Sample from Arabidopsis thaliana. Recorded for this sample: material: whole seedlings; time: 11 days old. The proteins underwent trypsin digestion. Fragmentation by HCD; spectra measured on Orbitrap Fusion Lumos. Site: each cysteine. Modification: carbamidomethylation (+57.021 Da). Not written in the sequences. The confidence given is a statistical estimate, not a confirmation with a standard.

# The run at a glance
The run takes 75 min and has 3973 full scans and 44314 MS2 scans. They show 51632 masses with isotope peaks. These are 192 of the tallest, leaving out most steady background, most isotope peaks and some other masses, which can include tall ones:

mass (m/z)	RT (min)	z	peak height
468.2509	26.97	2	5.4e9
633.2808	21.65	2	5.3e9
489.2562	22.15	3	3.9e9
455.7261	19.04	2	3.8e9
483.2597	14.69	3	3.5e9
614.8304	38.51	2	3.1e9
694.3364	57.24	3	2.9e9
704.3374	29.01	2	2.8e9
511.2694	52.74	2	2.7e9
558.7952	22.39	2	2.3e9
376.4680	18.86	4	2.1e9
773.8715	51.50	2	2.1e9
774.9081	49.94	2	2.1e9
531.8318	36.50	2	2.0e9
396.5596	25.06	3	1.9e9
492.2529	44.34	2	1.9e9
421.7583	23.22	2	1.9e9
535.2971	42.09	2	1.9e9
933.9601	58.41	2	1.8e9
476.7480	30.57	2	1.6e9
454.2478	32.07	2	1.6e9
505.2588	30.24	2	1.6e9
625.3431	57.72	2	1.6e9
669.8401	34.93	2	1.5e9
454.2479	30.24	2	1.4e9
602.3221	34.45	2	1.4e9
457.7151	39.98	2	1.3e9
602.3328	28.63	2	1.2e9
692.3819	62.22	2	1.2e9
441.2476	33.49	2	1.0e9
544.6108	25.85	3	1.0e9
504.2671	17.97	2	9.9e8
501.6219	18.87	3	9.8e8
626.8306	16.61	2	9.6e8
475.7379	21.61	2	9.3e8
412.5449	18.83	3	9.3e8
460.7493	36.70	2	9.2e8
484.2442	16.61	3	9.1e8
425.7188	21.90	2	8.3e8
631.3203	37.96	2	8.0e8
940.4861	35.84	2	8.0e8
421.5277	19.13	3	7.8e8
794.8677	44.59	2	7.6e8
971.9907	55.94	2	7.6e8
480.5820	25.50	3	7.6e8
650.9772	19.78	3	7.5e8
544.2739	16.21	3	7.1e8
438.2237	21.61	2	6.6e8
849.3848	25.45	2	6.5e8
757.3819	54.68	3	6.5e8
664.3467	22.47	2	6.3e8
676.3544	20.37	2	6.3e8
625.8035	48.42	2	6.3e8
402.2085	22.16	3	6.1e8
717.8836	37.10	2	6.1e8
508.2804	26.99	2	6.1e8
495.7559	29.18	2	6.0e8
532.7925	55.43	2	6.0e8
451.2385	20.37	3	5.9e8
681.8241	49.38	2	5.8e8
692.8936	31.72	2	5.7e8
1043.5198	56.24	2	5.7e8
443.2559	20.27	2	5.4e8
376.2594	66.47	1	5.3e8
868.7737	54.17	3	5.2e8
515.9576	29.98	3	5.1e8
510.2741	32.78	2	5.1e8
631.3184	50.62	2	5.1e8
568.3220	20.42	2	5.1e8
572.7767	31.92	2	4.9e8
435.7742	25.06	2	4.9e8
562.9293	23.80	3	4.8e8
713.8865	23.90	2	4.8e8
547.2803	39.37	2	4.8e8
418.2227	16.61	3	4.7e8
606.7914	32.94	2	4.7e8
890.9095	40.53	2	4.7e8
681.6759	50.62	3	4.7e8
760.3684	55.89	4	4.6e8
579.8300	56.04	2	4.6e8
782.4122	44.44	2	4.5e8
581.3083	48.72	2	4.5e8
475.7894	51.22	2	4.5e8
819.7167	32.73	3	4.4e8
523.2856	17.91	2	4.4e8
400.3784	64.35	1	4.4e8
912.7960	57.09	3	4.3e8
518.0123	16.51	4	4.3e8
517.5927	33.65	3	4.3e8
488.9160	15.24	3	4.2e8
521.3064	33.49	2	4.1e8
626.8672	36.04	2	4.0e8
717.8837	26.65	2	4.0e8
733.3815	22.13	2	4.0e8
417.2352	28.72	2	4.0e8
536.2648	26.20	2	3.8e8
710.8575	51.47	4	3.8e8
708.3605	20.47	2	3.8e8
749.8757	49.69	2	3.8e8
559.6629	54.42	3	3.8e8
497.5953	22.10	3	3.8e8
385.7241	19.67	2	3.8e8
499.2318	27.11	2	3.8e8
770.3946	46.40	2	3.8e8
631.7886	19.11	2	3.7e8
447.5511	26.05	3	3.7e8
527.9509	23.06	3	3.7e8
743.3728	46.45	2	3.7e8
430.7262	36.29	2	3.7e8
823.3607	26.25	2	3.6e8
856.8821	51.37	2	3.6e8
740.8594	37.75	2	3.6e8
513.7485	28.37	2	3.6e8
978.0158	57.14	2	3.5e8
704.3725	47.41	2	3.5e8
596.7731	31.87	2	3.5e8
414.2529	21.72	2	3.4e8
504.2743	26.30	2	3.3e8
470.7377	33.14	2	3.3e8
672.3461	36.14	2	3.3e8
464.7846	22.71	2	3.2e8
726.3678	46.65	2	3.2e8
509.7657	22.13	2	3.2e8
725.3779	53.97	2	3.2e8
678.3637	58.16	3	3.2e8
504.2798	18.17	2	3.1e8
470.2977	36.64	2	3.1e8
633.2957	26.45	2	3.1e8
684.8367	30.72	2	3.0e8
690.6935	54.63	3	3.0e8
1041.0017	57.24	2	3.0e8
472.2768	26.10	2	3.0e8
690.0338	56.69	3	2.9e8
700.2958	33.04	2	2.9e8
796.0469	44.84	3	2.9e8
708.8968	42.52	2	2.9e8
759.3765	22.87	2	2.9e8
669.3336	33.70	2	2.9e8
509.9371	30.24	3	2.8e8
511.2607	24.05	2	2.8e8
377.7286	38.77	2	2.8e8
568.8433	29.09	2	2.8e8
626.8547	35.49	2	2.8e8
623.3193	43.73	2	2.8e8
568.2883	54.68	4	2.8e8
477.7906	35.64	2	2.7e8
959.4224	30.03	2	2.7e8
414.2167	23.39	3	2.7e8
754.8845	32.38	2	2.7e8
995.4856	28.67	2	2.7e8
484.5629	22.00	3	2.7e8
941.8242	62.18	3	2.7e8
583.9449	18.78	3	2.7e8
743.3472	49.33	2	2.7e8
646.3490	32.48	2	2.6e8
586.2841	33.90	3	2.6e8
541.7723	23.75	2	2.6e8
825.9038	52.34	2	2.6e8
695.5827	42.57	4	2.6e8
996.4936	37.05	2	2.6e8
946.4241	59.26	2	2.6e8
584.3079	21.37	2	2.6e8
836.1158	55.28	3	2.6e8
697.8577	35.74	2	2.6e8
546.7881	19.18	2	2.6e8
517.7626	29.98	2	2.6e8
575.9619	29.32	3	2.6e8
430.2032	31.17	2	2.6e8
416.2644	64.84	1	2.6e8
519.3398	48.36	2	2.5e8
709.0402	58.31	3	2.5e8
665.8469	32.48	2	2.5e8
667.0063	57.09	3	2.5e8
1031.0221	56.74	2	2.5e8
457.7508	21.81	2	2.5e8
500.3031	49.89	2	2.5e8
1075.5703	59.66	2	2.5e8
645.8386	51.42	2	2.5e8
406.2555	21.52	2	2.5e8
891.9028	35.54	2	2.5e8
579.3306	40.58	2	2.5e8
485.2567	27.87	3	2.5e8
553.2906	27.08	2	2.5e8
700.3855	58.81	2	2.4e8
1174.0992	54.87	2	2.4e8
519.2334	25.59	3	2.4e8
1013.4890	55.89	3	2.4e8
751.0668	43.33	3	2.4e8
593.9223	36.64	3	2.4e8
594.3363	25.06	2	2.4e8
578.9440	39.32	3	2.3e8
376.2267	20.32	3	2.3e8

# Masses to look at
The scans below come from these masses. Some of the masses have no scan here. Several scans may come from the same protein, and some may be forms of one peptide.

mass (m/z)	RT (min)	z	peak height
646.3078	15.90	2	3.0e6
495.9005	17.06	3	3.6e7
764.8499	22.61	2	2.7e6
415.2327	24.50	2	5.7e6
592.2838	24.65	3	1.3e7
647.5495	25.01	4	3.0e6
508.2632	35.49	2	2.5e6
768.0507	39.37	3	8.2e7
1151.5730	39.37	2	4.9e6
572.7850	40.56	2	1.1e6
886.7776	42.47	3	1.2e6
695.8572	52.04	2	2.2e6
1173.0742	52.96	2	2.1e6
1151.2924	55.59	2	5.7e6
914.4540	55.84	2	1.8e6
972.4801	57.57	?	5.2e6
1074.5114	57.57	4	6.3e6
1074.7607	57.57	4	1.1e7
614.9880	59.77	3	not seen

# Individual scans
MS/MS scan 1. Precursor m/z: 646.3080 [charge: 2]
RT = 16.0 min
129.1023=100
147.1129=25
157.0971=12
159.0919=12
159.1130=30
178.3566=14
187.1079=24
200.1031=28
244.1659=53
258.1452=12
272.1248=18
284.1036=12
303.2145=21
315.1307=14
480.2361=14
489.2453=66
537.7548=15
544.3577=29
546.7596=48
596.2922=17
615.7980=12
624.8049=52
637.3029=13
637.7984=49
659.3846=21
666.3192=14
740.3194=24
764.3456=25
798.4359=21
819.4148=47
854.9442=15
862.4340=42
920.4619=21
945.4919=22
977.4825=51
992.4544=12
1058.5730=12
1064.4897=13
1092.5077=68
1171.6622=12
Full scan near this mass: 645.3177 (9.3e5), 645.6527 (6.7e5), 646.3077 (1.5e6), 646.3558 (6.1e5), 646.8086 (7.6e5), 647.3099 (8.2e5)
Marked peaks:
147.11: y1 +K
303.21: y2 +R
544.36: y4 +QI
659.38: y5 +D
819.41: y6 +C
920.46: y7 +T
977.48: y8 +G
489.25: y8²⁺
1092.51: y9 +D
546.76: y9²⁺
596.29: y10²⁺ +V
200.10: b2 +[Carbamyl]-GV
315.13: b3 +D
129.10: y1-H2O
480.24: y8-H2O²⁺
537.75: y9-H2O²⁺
637.30: prec-H2O²⁺
637.80: prec-NH3²⁺
272.12: int(VDG)
Sequences that fit:
* [Carbamyl]-GVDGTCDQIRK (probable, 85%)
* other (outside chance, 15%)
Protein: Cysteine proteinase RD21A (RD21A, P43297)

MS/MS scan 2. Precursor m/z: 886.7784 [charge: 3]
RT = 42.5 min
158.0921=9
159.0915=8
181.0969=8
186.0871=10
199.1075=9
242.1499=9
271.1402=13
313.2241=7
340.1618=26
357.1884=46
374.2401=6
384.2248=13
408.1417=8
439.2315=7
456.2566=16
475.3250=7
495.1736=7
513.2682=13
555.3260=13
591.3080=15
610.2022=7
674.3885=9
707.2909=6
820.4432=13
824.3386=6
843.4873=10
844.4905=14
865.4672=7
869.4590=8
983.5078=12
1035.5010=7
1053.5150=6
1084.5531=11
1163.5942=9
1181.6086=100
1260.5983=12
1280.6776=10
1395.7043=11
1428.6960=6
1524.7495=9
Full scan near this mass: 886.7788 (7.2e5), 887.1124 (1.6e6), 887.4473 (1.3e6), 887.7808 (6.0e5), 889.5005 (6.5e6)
Marked peaks:
475.33: y4
820.44: y7 +SEE
983.51: y8 +Y
1084.55: y9 +T
1181.61: y10 +P
591.31: y10²⁺
1280.68: y11 +V
1395.70: y12 +D
1524.75: y13 +E
357.19: b3 +[Carbamyl]-NAK
456.26: b4 +V
555.33: b5 +V
1163.59: y10-H2O
340.16: b3-NH3
439.23: b4-NH3
181.10: int(PT-H2O)
199.11: int(PT)
408.14: int(YED)
495.17: int(DSYE)
707.29: int(PTYSEE)
Sequences that fit:
* [Carbamyl]-NAKVVTIDSYEDVPTYSEESLKK (uncertain, 50%)
* NAK[Carbamyl]VVTIDSYEDVPTYSEESLKK (uncertain, 40%)
The peaks do not settle the modification site.
Protein: Cysteine proteinase RD21A (RD21A, P43297)

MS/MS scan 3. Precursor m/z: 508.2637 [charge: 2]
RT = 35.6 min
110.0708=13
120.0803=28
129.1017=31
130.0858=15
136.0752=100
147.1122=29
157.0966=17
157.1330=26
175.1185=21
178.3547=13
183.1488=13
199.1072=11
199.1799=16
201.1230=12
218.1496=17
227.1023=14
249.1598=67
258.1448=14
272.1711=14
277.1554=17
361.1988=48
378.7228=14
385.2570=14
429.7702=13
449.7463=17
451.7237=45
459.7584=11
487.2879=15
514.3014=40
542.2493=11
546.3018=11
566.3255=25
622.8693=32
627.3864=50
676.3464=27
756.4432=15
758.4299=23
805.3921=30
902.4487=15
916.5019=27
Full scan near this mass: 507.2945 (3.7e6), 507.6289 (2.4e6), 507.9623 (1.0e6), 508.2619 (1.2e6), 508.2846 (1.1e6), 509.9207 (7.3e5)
Marked peaks:
175.12: y1 +R
361.20: y2 +W
676.35: y5 +SID
805.39: y6 +E
902.45: y7 +P
451.72: y7²⁺
183.15: a2
542.25: int(PESID)
Sequences that fit:
* LPESIDWR (secure, 99%)
Protein: Cysteine proteinase RD21A (RD21A, P43297)

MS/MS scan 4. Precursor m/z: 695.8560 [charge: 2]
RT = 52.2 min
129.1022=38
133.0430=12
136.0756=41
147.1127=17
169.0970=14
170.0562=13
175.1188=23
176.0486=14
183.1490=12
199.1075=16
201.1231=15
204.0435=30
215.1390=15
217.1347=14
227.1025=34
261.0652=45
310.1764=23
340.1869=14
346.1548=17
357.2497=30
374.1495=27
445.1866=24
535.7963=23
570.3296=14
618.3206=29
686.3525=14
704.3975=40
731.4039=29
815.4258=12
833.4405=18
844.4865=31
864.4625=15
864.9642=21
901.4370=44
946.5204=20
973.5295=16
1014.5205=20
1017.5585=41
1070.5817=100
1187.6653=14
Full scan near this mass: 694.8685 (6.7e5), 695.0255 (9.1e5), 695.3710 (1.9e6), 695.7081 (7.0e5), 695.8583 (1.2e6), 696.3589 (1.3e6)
Marked peaks:
147.11: y1 +K
357.25: y3 +PI
704.40: y6 +PSY
833.44: y7 +E
946.52: y8 +I
1017.56: y9 +A
1187.67: y11 +GI
204.04: b1 +[Carbamyl]-C
261.07: b2 +G
374.15: b3 +I
445.19: b4 +A
129.10: y1-H2O
815.43: y7-H2O
176.05: a1
346.15: a3
340.19: int(IEP)
133.04: imm. C(cam)
136.08: imm. Y
Sequences that fit:
* [Carbamyl]-CGIAIEPSYPIK (probable, 90%)
Protein: Cysteine proteinase RD21A (RD21A, P43297)

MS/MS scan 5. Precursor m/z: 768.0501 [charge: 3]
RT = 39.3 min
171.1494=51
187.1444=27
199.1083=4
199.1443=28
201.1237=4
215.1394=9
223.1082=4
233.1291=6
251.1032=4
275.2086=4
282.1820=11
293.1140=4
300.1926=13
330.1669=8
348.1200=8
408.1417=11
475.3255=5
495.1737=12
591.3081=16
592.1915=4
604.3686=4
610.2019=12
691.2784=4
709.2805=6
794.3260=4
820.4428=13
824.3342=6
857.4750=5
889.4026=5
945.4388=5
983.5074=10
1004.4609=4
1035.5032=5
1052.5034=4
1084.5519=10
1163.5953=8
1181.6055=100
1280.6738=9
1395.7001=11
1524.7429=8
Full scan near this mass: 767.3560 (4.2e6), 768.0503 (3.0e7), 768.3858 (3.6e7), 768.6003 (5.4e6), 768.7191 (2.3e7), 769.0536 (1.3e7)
Marked peaks:
275.21: y2 +KK
475.33: y4 +SL
604.37: y5 +E
820.44: y7 +SE
983.51: y8 +Y
1084.55: y9 +T
1181.61: y10 +P
591.31: y10²⁺
1280.67: y11 +V
1395.70: y12 +D
1524.74: y13 +E
945.44: y16²⁺ +DSY
1052.50: y18²⁺ +TI
199.14: b2 +VV
300.19: b3 +T
1163.60: y10-H2O
282.18: b3-H2O
1004.46: b9-H2O
171.15: a2
187.14: int(TI-CO)
199.11: int(PT)
201.12: int(VT)
215.14: int(TI)
223.11: int(SY-CO)
251.10: int(SY)
293.11: int(YE)
330.17: int(TID)
408.14: int(YED)
495.17: int(DSYE)
Sequences that fit:
* VVTIDSYEDVPTYSEESLKK (secure, 99%)
Protein: Cysteine proteinase RD21A (RD21A, P43297)

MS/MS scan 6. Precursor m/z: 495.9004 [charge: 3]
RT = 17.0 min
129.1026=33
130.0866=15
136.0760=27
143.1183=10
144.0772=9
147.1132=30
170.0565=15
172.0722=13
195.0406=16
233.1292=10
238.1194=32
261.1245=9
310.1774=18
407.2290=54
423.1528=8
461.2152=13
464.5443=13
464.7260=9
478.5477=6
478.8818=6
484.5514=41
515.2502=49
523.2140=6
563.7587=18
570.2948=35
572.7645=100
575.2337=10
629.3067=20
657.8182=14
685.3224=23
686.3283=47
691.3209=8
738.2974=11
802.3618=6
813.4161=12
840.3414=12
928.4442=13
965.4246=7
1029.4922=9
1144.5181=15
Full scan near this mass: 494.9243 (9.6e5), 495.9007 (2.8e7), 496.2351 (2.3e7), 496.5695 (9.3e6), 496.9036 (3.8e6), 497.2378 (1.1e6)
Marked peaks:
147.11: y1 +K
310.18: y2 +Y
407.23: y3 +P
570.29: y4 +Y
685.32: y5 +D
813.42: y6 +K
928.44: y7 +D
464.73: y7²⁺
1029.49: y8 +T
515.25: y8²⁺
1144.52: y9 +D
572.76: y9²⁺
629.31: y10²⁺ +I
657.82: y11²⁺ +G
686.33: y12²⁺ +G
172.07: b2 +NG
129.10: y1-H2O
130.09: y1-NH3
563.76: y9-H2O²⁺
144.08: a2
233.13: int(YP-CO)
261.12: int(YP)
136.08: imm. Y
Sequences that fit:
* NGGIDTDKDYPYK (secure, 99%)
Protein: Cysteine proteinase RD21A (RD21A, P43297)

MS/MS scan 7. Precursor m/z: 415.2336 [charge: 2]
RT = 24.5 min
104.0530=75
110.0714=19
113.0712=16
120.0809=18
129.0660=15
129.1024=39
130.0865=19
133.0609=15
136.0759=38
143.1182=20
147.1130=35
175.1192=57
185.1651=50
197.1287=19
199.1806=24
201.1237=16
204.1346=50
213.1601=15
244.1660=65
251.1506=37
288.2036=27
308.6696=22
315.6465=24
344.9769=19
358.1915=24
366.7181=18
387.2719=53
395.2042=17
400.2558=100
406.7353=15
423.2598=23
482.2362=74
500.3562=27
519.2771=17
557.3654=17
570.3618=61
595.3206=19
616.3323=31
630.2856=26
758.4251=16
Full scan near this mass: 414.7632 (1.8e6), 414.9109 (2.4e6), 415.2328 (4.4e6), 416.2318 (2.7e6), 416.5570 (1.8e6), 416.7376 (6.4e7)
Marked peaks:
147.11: y1 +K
204.13: y2 +G
400.26: y4 +PV
570.36: y6 +GL
758.43: y8 +GM
129.07: b2 +AG
129.10: y1-H2O
130.09: y1-NH3
104.05: imm. M
Sequences that fit:
* AGMGLPVGK (secure, 99%)
Protein: NADH dehydrogenase [ubiquinone] 1 beta subcomplex subunit 8, mitochondrial (At5g47570, Q9FGK0)

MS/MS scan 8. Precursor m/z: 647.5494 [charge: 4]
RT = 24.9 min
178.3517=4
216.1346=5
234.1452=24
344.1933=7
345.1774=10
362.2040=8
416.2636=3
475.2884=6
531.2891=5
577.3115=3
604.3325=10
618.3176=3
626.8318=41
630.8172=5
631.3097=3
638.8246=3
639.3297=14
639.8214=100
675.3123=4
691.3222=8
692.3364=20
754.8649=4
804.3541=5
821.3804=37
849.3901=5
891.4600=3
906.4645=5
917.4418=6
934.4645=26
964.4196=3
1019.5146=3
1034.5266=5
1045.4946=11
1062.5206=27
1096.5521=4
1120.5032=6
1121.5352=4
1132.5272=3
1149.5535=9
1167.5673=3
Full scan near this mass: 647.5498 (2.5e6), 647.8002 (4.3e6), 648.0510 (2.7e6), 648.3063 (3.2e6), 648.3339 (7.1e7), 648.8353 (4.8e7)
Marked peaks:
416.26: y3 +QIR
531.29: y4 +D
691.32: y5 +C
849.39: y7 +GT
964.42: y8 +D
1120.50: y10 +GV
754.86: y13²⁺ +PYK
Sequences that fit:
* NGGIDTDKDYPYKGVDGTCDQIR (probable, 90%)
Protein: Cysteine proteinase RD21A (RD21A, P43297)

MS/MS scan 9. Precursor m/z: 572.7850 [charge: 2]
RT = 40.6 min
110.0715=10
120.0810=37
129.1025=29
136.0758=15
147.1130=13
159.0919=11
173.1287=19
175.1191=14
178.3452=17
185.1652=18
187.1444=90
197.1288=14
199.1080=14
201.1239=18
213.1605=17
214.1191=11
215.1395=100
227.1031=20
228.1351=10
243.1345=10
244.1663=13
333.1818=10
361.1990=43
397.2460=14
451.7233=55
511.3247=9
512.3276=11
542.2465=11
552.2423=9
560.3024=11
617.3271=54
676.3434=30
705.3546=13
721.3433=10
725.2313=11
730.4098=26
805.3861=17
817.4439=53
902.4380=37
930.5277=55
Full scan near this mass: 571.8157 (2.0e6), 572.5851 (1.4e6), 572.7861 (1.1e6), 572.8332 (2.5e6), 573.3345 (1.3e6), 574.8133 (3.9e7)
Compared with scan 3, the neutral mass is about 129.04 Da heavier. Recurring here: that scan's y1, y2, y5, y6, y7 and y7²⁺.
Marked peaks:
175.12: y1 +R
361.20: y2 +W
676.34: y5 +SID
805.39: y6 +E
902.44: y7 +P
451.72: y7²⁺
243.13: b2 +EL
215.14: a2
542.25: int(PESID)
159.09: imm. W
Sequences that fit:
* ELPESIDWR (secure, 99%)
Protein: Cysteine proteinase RD21A (RD21A, P43297)

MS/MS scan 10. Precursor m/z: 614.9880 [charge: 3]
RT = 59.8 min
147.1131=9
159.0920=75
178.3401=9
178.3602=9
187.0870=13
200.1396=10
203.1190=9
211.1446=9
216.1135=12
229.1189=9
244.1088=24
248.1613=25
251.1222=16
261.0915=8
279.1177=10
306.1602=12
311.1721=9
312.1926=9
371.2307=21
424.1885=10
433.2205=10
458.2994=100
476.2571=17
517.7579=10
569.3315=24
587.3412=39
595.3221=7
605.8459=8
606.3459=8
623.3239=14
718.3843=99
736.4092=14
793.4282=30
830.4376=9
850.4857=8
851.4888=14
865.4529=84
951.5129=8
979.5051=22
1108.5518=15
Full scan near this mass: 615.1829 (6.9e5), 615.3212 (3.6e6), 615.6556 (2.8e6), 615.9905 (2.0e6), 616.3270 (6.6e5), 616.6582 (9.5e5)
Marked peaks: -
Sequences that fit: no peptide assigned
Part of the spectrum fits: AKEFFLGWFMEPLTK, 3+, precursor 615.32. Ions: y1 147.11, b2 200.14, y2 248.16, y4 458.30, y5 587.34, y6 718.38, b7 793.43, y7 865.45, b8 979.51, y9 1108.55

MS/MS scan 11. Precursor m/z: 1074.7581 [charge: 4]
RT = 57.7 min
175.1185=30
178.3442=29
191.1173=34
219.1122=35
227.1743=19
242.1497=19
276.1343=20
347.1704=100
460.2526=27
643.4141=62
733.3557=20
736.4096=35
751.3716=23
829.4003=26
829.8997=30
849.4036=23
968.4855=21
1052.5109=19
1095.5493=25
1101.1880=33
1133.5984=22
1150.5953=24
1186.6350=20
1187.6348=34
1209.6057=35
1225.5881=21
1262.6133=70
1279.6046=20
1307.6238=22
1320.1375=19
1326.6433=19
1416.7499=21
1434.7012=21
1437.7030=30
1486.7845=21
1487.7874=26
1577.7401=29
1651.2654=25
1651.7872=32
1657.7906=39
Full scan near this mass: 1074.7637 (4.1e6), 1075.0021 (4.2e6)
Marked peaks:
175.12: y1 +R
736.41: y5
1150.60: y9
1437.70: y12 +GTE
1657.79: y14 +GY
829.40: y14²⁺
1577.74: y29²⁺
1651.27: y30²⁺ +F
1101.19: y30³⁺
1279.60: y35³⁺
219.11: b2 +AF
347.17: b3 +Q
460.25: b4 +L
1262.61: y10-NH3
191.12: a2
242.15: int(QL)
276.13: int(FQ)
829.90: y14²⁺ 13C
Sequences that fit:
* AFQLYDSGIFDGSCGTQ[Deamidated]LDHGVVAVGYGTENGKDYWIVR (uncertain, 50%)
* AFQLYDSGIFDGSCGTQLDHGVVAVGYGTENGKDYWIVR picked at isotope +1 (outside chance, 25%)
* other (outside chance, 25%)
Either deamidation, or the instrument picked a heavier isotope.
Protein: Cysteine proteinase RD21A (RD21A, P43297), if the peptide is right

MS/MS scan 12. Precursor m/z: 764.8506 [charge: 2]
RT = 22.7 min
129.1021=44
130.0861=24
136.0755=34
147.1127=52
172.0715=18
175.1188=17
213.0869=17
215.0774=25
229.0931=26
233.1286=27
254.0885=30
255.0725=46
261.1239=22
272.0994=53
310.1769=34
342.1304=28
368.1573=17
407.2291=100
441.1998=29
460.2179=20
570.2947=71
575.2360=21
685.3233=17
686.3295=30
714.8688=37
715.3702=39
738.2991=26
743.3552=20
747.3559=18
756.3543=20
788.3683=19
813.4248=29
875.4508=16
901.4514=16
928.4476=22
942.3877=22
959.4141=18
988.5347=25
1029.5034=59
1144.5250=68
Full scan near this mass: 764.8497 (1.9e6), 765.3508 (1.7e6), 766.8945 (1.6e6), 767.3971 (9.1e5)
Relative to scan 6, the neutral mass is about 43.01 Da heavier. The peaks in common include scan 6's y3, y4, y5, y6, y7, y8, y9 and y12²⁺. Shifted by that mass: that scan's b2 to 215.08.
Marked peaks:
147.11: y1 +K
310.18: y2 +Y
407.23: y3 +P
570.29: y4 +Y
685.32: y5 +D
813.42: y6 +K
928.45: y7 +D
1029.50: y8 +T
1144.53: y9 +D
686.33: y12²⁺ +GGI
215.08: b2 +[Carbamyl]-NG
272.10: b3 +G
959.41: b9
129.10: y1-H2O
130.09: y1-NH3
254.09: b3-H2O
255.07: b3-NH3
368.16: b4-NH3
942.39: b9-NH3
756.35: prec-NH3²⁺
233.13: int(YP-CO)
261.12: int(YP)
136.08: imm. Y
Sequences that fit:
* [Carbamyl]-NGGIDTDKDYPYK (probable, 85%)
* other (outside chance, 15%)
Protein: Cysteine proteinase RD21A (RD21A, P43297)

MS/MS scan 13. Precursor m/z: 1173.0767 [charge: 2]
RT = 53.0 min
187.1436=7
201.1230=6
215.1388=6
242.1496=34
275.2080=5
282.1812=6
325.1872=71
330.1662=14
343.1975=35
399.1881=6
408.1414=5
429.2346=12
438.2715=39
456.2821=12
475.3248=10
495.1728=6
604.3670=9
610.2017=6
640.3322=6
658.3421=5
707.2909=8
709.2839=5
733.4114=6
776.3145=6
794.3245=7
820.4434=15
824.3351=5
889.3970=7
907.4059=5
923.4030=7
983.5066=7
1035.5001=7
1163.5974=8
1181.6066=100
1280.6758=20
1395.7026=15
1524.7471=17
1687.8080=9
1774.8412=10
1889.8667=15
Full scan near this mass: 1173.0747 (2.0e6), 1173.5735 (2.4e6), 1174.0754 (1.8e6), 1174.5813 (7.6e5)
Relative to scan 5, the neutral mass is about 43.01 Da heavier. Shared peaks include that scan's y4, y5, y7, y8, y10, y11, y12 and y13. Moved by the same mass: that scan's b2 to 242.15, b3 to 343.20.
Marked peaks:
275.21: y2 +KK
475.32: y4 +SL
604.37: y5 +E
733.41: y6 +E
820.44: y7 +S
983.51: y8 +Y
1181.61: y10 +PT
1280.68: y11 +V
1395.70: y12 +D
1524.75: y13 +E
1687.81: y14 +Y
1774.84: y15 +S
1889.87: y16 +D
242.15: b2 +[Carbamyl]-VV
343.20: b3 +T
456.28: b4 +I
658.34: b6 +DS
1163.60: y10-H2O
325.19: b3-H2O
438.27: b4-H2O
640.33: b6-H2O
187.14: int(TI-CO)
201.12: int(VT)
215.14: int(TI)
330.17: int(TID)
408.14: int(YED)
429.23: int(VTID)
495.17: int(DSYE)
707.29: int(PTYSEE)
Sequences that fit:
* [Carbamyl]-VVTIDSYEDVPTYSEESLKK (probable, 90%)
Protein: Cysteine proteinase RD21A (RD21A, P43297)

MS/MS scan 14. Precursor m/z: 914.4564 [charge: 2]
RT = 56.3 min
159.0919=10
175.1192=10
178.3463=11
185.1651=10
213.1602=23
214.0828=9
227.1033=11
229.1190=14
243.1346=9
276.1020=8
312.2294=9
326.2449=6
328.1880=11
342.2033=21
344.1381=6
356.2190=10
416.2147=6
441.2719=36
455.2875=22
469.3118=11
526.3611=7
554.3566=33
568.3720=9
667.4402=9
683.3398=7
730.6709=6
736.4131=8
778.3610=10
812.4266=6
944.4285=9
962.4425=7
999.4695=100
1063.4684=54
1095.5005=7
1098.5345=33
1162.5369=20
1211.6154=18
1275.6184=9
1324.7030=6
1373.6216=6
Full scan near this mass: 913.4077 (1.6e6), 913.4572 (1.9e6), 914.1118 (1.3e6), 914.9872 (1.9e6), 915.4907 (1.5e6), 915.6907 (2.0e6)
Marked peaks:
175.12: y1 +R
736.41: y5
159.09: imm. W
Sequences that fit:
* AVGYGTENGKDYWIVR (uncertain, 60%)
* other (uncertain, 40%)
Protein: Cysteine proteinase RD21A (RD21A, P43297) (or a close relative), if the peptide is right

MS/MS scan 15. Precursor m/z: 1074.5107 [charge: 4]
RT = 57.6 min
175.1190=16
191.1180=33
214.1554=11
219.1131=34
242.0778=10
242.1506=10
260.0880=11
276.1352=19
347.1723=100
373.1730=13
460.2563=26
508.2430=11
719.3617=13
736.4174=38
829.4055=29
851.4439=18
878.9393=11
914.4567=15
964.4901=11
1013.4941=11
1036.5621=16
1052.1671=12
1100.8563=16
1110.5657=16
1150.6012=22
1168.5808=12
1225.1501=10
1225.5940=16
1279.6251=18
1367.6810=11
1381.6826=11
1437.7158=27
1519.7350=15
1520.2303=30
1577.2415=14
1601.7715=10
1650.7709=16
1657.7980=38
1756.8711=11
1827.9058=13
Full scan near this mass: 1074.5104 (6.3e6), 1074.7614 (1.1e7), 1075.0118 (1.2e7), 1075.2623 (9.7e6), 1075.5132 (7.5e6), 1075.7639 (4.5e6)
Marked peaks:
175.12: y1 +R
736.42: y5
851.44: y6 +D
1036.56: y8 +GK
1150.60: y9 +N
1437.72: y12 +GTE
719.36: y12²⁺
1657.80: y14 +GY
829.41: y14²⁺
1756.87: y15 +V
878.94: y15²⁺
1827.91: y16 +A
914.46: y16²⁺
1110.57: y20²⁺
1367.68: y25²⁺
1519.74: y28²⁺ +GSC
1013.49: y28³⁺
1577.24: y29²⁺ +D
1650.77: y30²⁺ +F
1100.86: y30³⁺
219.11: b2 +AF
347.17: b3 +Q
460.26: b4 +L
191.12: a2
214.16: int(QL-CO)
242.08: int(DSG-H2O)
242.15: int(QL)
260.09: int(DSG)
276.14: int(FQ)
373.17: int(DSGI)
1520.23: y28²⁺ 13C
Sequences that fit:
* AFQLYDSGIFDGSCGTQLDHGVVAVGYGTENGKDYWIVR (probable, 90%)
Protein: Cysteine proteinase RD21A (RD21A, P43297)

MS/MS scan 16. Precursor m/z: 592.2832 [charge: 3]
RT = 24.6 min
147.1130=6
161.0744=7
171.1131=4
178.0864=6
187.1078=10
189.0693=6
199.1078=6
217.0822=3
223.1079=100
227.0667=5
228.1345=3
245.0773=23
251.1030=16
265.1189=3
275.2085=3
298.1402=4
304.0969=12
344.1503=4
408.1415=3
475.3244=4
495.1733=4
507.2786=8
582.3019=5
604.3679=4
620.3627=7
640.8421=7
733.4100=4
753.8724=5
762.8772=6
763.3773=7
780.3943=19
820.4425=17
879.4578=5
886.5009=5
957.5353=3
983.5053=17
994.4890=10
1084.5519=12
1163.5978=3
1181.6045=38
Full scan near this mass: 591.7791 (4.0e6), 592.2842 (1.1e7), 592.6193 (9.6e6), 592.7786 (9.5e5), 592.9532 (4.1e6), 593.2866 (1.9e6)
Relative to scan 5, the neutral mass is about 527.30 Da lighter. Shared peaks include that scan's y2, y4, y5, y7, y8, y9 and y10.
Marked peaks:
147.11: y1 +K
275.21: y2 +K
475.32: y4 +SL
604.37: y5 +E
733.41: y6 +E
820.44: y7 +S
983.51: y8 +Y
1084.55: y9 +T
1181.60: y10 +P
640.84: y11²⁺ +V
762.88: y13²⁺ +ED
251.10: b2 +SY
495.17: b4 +ED
1163.60: y10-H2O
582.30: y10-H2O²⁺
753.87: y13-H2O²⁺
223.11: a2
171.11: int(PT-CO)
199.11: int(PT)
217.08: int(SE)
227.07: int(ED-H2O)
245.08: int(ED)
265.12: int(TY)
408.14: int(YED)
763.38: y13²⁺ 13C
Sequences that fit:
* SYEDVPTYSEESLKK (secure, 99%)
Protein: Cysteine proteinase RD21A (RD21A, P43297)

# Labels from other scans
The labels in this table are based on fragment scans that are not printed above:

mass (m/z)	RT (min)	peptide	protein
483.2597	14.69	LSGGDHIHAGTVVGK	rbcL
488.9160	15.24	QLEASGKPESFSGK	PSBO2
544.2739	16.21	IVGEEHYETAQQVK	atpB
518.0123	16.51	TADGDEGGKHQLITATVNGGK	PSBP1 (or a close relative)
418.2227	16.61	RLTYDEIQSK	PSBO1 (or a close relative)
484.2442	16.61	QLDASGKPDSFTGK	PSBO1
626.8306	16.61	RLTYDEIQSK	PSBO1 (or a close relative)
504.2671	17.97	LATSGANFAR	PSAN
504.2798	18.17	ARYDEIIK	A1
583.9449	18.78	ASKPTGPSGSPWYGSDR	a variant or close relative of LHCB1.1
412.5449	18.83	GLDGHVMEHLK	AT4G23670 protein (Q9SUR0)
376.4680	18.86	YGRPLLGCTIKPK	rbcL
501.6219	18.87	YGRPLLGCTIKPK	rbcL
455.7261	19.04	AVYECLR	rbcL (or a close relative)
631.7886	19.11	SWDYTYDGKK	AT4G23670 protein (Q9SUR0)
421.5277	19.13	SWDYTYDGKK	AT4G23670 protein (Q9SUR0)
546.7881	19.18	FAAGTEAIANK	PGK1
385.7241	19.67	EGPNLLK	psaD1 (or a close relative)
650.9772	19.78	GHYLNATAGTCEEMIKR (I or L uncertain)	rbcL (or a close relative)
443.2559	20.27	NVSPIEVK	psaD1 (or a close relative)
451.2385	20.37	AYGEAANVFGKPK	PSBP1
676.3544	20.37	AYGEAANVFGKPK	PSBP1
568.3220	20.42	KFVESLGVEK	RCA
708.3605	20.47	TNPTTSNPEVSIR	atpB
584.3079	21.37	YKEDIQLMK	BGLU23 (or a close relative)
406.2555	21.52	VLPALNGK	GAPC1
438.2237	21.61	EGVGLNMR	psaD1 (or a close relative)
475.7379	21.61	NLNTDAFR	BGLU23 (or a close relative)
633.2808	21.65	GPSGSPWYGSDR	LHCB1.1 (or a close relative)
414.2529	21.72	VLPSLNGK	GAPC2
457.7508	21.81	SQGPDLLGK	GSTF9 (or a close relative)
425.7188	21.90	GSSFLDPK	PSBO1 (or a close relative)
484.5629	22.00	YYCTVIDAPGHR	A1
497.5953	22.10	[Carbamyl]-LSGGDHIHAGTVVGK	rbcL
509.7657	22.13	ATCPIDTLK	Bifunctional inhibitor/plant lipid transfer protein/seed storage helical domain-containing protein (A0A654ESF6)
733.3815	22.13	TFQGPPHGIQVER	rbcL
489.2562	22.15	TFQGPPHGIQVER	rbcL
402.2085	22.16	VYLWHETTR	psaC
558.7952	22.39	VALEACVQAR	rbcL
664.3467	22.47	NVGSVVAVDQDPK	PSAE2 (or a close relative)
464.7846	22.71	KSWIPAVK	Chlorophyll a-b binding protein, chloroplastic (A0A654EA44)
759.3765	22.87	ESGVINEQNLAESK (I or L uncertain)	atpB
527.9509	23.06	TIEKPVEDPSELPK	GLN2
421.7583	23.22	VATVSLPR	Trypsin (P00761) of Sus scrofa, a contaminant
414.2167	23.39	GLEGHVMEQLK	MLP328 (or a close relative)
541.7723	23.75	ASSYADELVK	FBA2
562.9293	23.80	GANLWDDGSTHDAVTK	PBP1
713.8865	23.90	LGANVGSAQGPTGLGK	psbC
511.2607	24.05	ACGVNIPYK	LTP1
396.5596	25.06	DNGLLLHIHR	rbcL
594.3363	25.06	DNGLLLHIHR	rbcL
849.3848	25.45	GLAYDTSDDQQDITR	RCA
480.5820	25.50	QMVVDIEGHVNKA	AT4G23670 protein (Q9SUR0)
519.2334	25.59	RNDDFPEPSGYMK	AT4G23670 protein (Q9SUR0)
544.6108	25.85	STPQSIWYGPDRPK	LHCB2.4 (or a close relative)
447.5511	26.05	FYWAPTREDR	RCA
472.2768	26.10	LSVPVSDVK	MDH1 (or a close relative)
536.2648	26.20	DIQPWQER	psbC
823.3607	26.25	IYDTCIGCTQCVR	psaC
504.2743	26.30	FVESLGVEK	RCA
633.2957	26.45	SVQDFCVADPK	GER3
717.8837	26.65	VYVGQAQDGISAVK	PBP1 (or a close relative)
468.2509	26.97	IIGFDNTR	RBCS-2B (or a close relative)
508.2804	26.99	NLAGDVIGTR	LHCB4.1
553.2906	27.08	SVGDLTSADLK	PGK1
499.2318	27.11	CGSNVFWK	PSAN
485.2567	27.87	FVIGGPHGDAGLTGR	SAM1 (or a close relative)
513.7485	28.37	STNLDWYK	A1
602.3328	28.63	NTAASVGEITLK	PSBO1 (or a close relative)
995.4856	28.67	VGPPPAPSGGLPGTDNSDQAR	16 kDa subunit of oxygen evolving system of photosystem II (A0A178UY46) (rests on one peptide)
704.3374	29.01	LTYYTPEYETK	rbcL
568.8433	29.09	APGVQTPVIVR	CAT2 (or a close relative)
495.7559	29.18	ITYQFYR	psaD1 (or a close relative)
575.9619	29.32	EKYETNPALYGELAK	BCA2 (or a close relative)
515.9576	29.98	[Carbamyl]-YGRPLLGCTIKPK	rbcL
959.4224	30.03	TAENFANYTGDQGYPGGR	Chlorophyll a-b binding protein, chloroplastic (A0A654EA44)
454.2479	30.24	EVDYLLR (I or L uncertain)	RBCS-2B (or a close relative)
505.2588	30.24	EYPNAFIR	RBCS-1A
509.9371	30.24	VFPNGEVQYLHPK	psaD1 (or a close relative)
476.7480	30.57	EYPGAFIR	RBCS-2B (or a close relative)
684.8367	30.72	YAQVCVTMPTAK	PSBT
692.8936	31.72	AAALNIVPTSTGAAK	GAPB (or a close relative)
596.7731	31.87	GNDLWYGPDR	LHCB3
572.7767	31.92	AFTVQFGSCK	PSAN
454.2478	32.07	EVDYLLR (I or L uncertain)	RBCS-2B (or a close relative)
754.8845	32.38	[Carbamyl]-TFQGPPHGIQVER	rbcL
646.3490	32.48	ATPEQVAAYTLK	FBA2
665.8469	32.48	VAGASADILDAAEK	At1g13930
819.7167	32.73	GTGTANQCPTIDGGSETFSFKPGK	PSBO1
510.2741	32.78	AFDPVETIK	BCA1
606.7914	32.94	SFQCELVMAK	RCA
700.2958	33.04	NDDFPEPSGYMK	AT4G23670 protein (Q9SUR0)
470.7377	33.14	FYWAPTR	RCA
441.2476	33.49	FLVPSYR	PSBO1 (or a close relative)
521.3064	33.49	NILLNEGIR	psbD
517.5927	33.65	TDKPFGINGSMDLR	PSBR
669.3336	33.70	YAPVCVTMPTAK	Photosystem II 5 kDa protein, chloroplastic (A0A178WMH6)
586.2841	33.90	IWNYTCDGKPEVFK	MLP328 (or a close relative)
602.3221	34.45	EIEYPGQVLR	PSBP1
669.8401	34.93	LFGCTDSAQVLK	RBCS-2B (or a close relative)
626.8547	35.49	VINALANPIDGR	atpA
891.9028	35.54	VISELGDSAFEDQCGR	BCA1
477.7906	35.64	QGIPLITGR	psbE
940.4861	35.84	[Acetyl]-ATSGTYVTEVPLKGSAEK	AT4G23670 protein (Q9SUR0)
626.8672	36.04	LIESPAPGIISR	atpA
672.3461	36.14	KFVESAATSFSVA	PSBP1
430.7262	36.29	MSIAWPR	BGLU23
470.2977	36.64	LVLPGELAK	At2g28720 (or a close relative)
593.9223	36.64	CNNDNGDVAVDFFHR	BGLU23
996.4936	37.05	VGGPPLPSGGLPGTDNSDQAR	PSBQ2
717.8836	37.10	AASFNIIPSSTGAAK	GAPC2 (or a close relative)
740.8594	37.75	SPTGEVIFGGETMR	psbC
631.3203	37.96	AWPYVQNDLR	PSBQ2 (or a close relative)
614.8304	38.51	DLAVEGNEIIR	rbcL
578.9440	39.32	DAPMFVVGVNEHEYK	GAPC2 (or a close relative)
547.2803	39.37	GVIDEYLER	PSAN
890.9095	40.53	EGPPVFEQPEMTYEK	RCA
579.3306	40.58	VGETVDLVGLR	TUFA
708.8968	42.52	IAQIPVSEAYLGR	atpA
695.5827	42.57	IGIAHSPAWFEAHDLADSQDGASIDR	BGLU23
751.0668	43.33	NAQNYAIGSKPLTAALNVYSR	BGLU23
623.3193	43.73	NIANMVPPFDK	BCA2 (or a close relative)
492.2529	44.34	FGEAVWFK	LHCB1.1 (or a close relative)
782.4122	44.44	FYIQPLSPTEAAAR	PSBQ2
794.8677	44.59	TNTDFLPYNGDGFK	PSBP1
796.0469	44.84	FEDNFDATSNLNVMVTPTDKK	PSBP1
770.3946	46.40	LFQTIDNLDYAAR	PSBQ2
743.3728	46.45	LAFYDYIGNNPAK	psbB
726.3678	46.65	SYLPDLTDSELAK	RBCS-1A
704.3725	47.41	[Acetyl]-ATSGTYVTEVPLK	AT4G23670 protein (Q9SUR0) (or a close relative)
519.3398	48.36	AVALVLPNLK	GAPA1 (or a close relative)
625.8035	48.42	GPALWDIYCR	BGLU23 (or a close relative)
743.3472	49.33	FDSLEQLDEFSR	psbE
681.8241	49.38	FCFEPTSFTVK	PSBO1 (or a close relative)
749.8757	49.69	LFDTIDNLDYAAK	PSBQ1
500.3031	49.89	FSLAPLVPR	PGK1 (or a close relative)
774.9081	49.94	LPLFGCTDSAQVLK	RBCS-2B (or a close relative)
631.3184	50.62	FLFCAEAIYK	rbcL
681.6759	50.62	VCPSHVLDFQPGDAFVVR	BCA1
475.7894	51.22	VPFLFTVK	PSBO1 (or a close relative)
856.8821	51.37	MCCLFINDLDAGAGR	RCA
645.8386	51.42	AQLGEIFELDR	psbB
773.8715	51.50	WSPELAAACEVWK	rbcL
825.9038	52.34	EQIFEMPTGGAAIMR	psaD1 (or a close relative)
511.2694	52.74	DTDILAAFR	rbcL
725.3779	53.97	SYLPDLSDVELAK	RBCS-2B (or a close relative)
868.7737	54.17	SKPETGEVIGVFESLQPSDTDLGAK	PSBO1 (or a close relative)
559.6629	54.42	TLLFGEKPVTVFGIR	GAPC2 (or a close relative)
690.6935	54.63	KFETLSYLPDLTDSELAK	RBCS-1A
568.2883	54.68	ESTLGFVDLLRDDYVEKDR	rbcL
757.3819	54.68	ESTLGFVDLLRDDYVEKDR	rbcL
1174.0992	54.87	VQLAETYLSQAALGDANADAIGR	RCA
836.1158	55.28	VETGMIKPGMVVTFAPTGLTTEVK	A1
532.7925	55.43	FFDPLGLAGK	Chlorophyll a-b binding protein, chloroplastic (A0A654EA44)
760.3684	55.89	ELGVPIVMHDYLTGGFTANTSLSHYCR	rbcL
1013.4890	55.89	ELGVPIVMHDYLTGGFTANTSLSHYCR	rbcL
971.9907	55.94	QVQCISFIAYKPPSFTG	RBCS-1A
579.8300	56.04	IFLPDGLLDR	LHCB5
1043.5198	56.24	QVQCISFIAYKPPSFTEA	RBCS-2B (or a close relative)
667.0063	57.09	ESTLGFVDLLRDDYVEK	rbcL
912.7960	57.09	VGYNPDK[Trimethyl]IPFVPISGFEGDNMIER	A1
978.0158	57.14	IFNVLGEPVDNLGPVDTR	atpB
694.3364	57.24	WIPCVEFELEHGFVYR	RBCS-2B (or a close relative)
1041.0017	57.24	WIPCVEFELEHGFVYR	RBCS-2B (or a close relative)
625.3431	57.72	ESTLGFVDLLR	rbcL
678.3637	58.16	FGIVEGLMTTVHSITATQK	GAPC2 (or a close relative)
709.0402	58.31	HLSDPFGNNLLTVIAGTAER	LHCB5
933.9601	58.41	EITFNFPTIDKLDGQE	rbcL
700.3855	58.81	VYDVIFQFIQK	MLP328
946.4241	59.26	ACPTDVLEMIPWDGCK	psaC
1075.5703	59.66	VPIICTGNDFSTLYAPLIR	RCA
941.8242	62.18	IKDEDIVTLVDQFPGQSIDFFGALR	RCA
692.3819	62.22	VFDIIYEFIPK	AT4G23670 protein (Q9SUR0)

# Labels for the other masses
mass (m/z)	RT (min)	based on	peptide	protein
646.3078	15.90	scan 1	[Carbamyl]-GVDGTCDQIRK	RD21A
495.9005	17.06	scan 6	NGGIDTDKDYPYK	RD21A
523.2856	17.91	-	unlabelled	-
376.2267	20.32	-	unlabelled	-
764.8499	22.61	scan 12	[Carbamyl]-NGGIDTDKDYPYK	RD21A
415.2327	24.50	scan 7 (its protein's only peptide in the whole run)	AGMGLPVGK	At5g47570 (rests on one peptide)
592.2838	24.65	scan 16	SYEDVPTYSEESLKK	RD21A
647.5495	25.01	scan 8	NGGIDTDKDYPYKGVDGTCDQIR	RD21A
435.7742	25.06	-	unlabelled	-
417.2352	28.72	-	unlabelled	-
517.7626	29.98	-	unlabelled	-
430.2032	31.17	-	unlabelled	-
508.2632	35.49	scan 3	LPESIDWR	RD21A
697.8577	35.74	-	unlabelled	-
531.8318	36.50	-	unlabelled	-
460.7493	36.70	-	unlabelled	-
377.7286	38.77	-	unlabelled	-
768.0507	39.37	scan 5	VVTIDSYEDVPTYSEESLKK	RD21A
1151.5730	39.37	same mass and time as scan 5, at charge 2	VVTIDSYEDVPTYSEESLKK	RD21A
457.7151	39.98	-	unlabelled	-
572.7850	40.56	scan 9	ELPESIDWR	RD21A
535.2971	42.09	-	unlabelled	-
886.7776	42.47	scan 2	[Carbamyl]-NAKVVTIDSYEDVPTYSEESLKK (site uncertain)	RD21A
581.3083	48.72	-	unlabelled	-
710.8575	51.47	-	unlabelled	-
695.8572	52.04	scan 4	[Carbamyl]-CGIAIEPSYPIK	RD21A
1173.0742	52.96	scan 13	[Carbamyl]-VVTIDSYEDVPTYSEESLKK	RD21A
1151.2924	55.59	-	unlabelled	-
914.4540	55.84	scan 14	AVGYGTENGKDYWIVR (uncertain)	RD21A (or a close relative), if the peptide is right
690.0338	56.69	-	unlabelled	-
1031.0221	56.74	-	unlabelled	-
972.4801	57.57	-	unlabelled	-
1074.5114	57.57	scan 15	AFQLYDSGIFDGSCGTQLDHGVVAVGYGTENGKDYWIVR	RD21A
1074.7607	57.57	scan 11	AFQLYDSGIFDGSCGTQ[Deamidated]LDHGVVAVGYGTENGKDYWIVR (uncertain)	RD21A, if the peptide is right
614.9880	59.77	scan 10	unlabelled	-
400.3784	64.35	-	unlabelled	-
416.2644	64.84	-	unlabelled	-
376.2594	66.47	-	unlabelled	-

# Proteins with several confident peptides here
- Scans 1, 2, 3, 4, 5, 6, 8, 9, 12, 13, 15 and 16: 10 peptides of Cysteine proteinase RD21A (RD21A, P43297). These scans cover residues 136-144, 215-261, 278-316 and 342-353 of its 462 residues. Scans 11 and 14 may belong here too.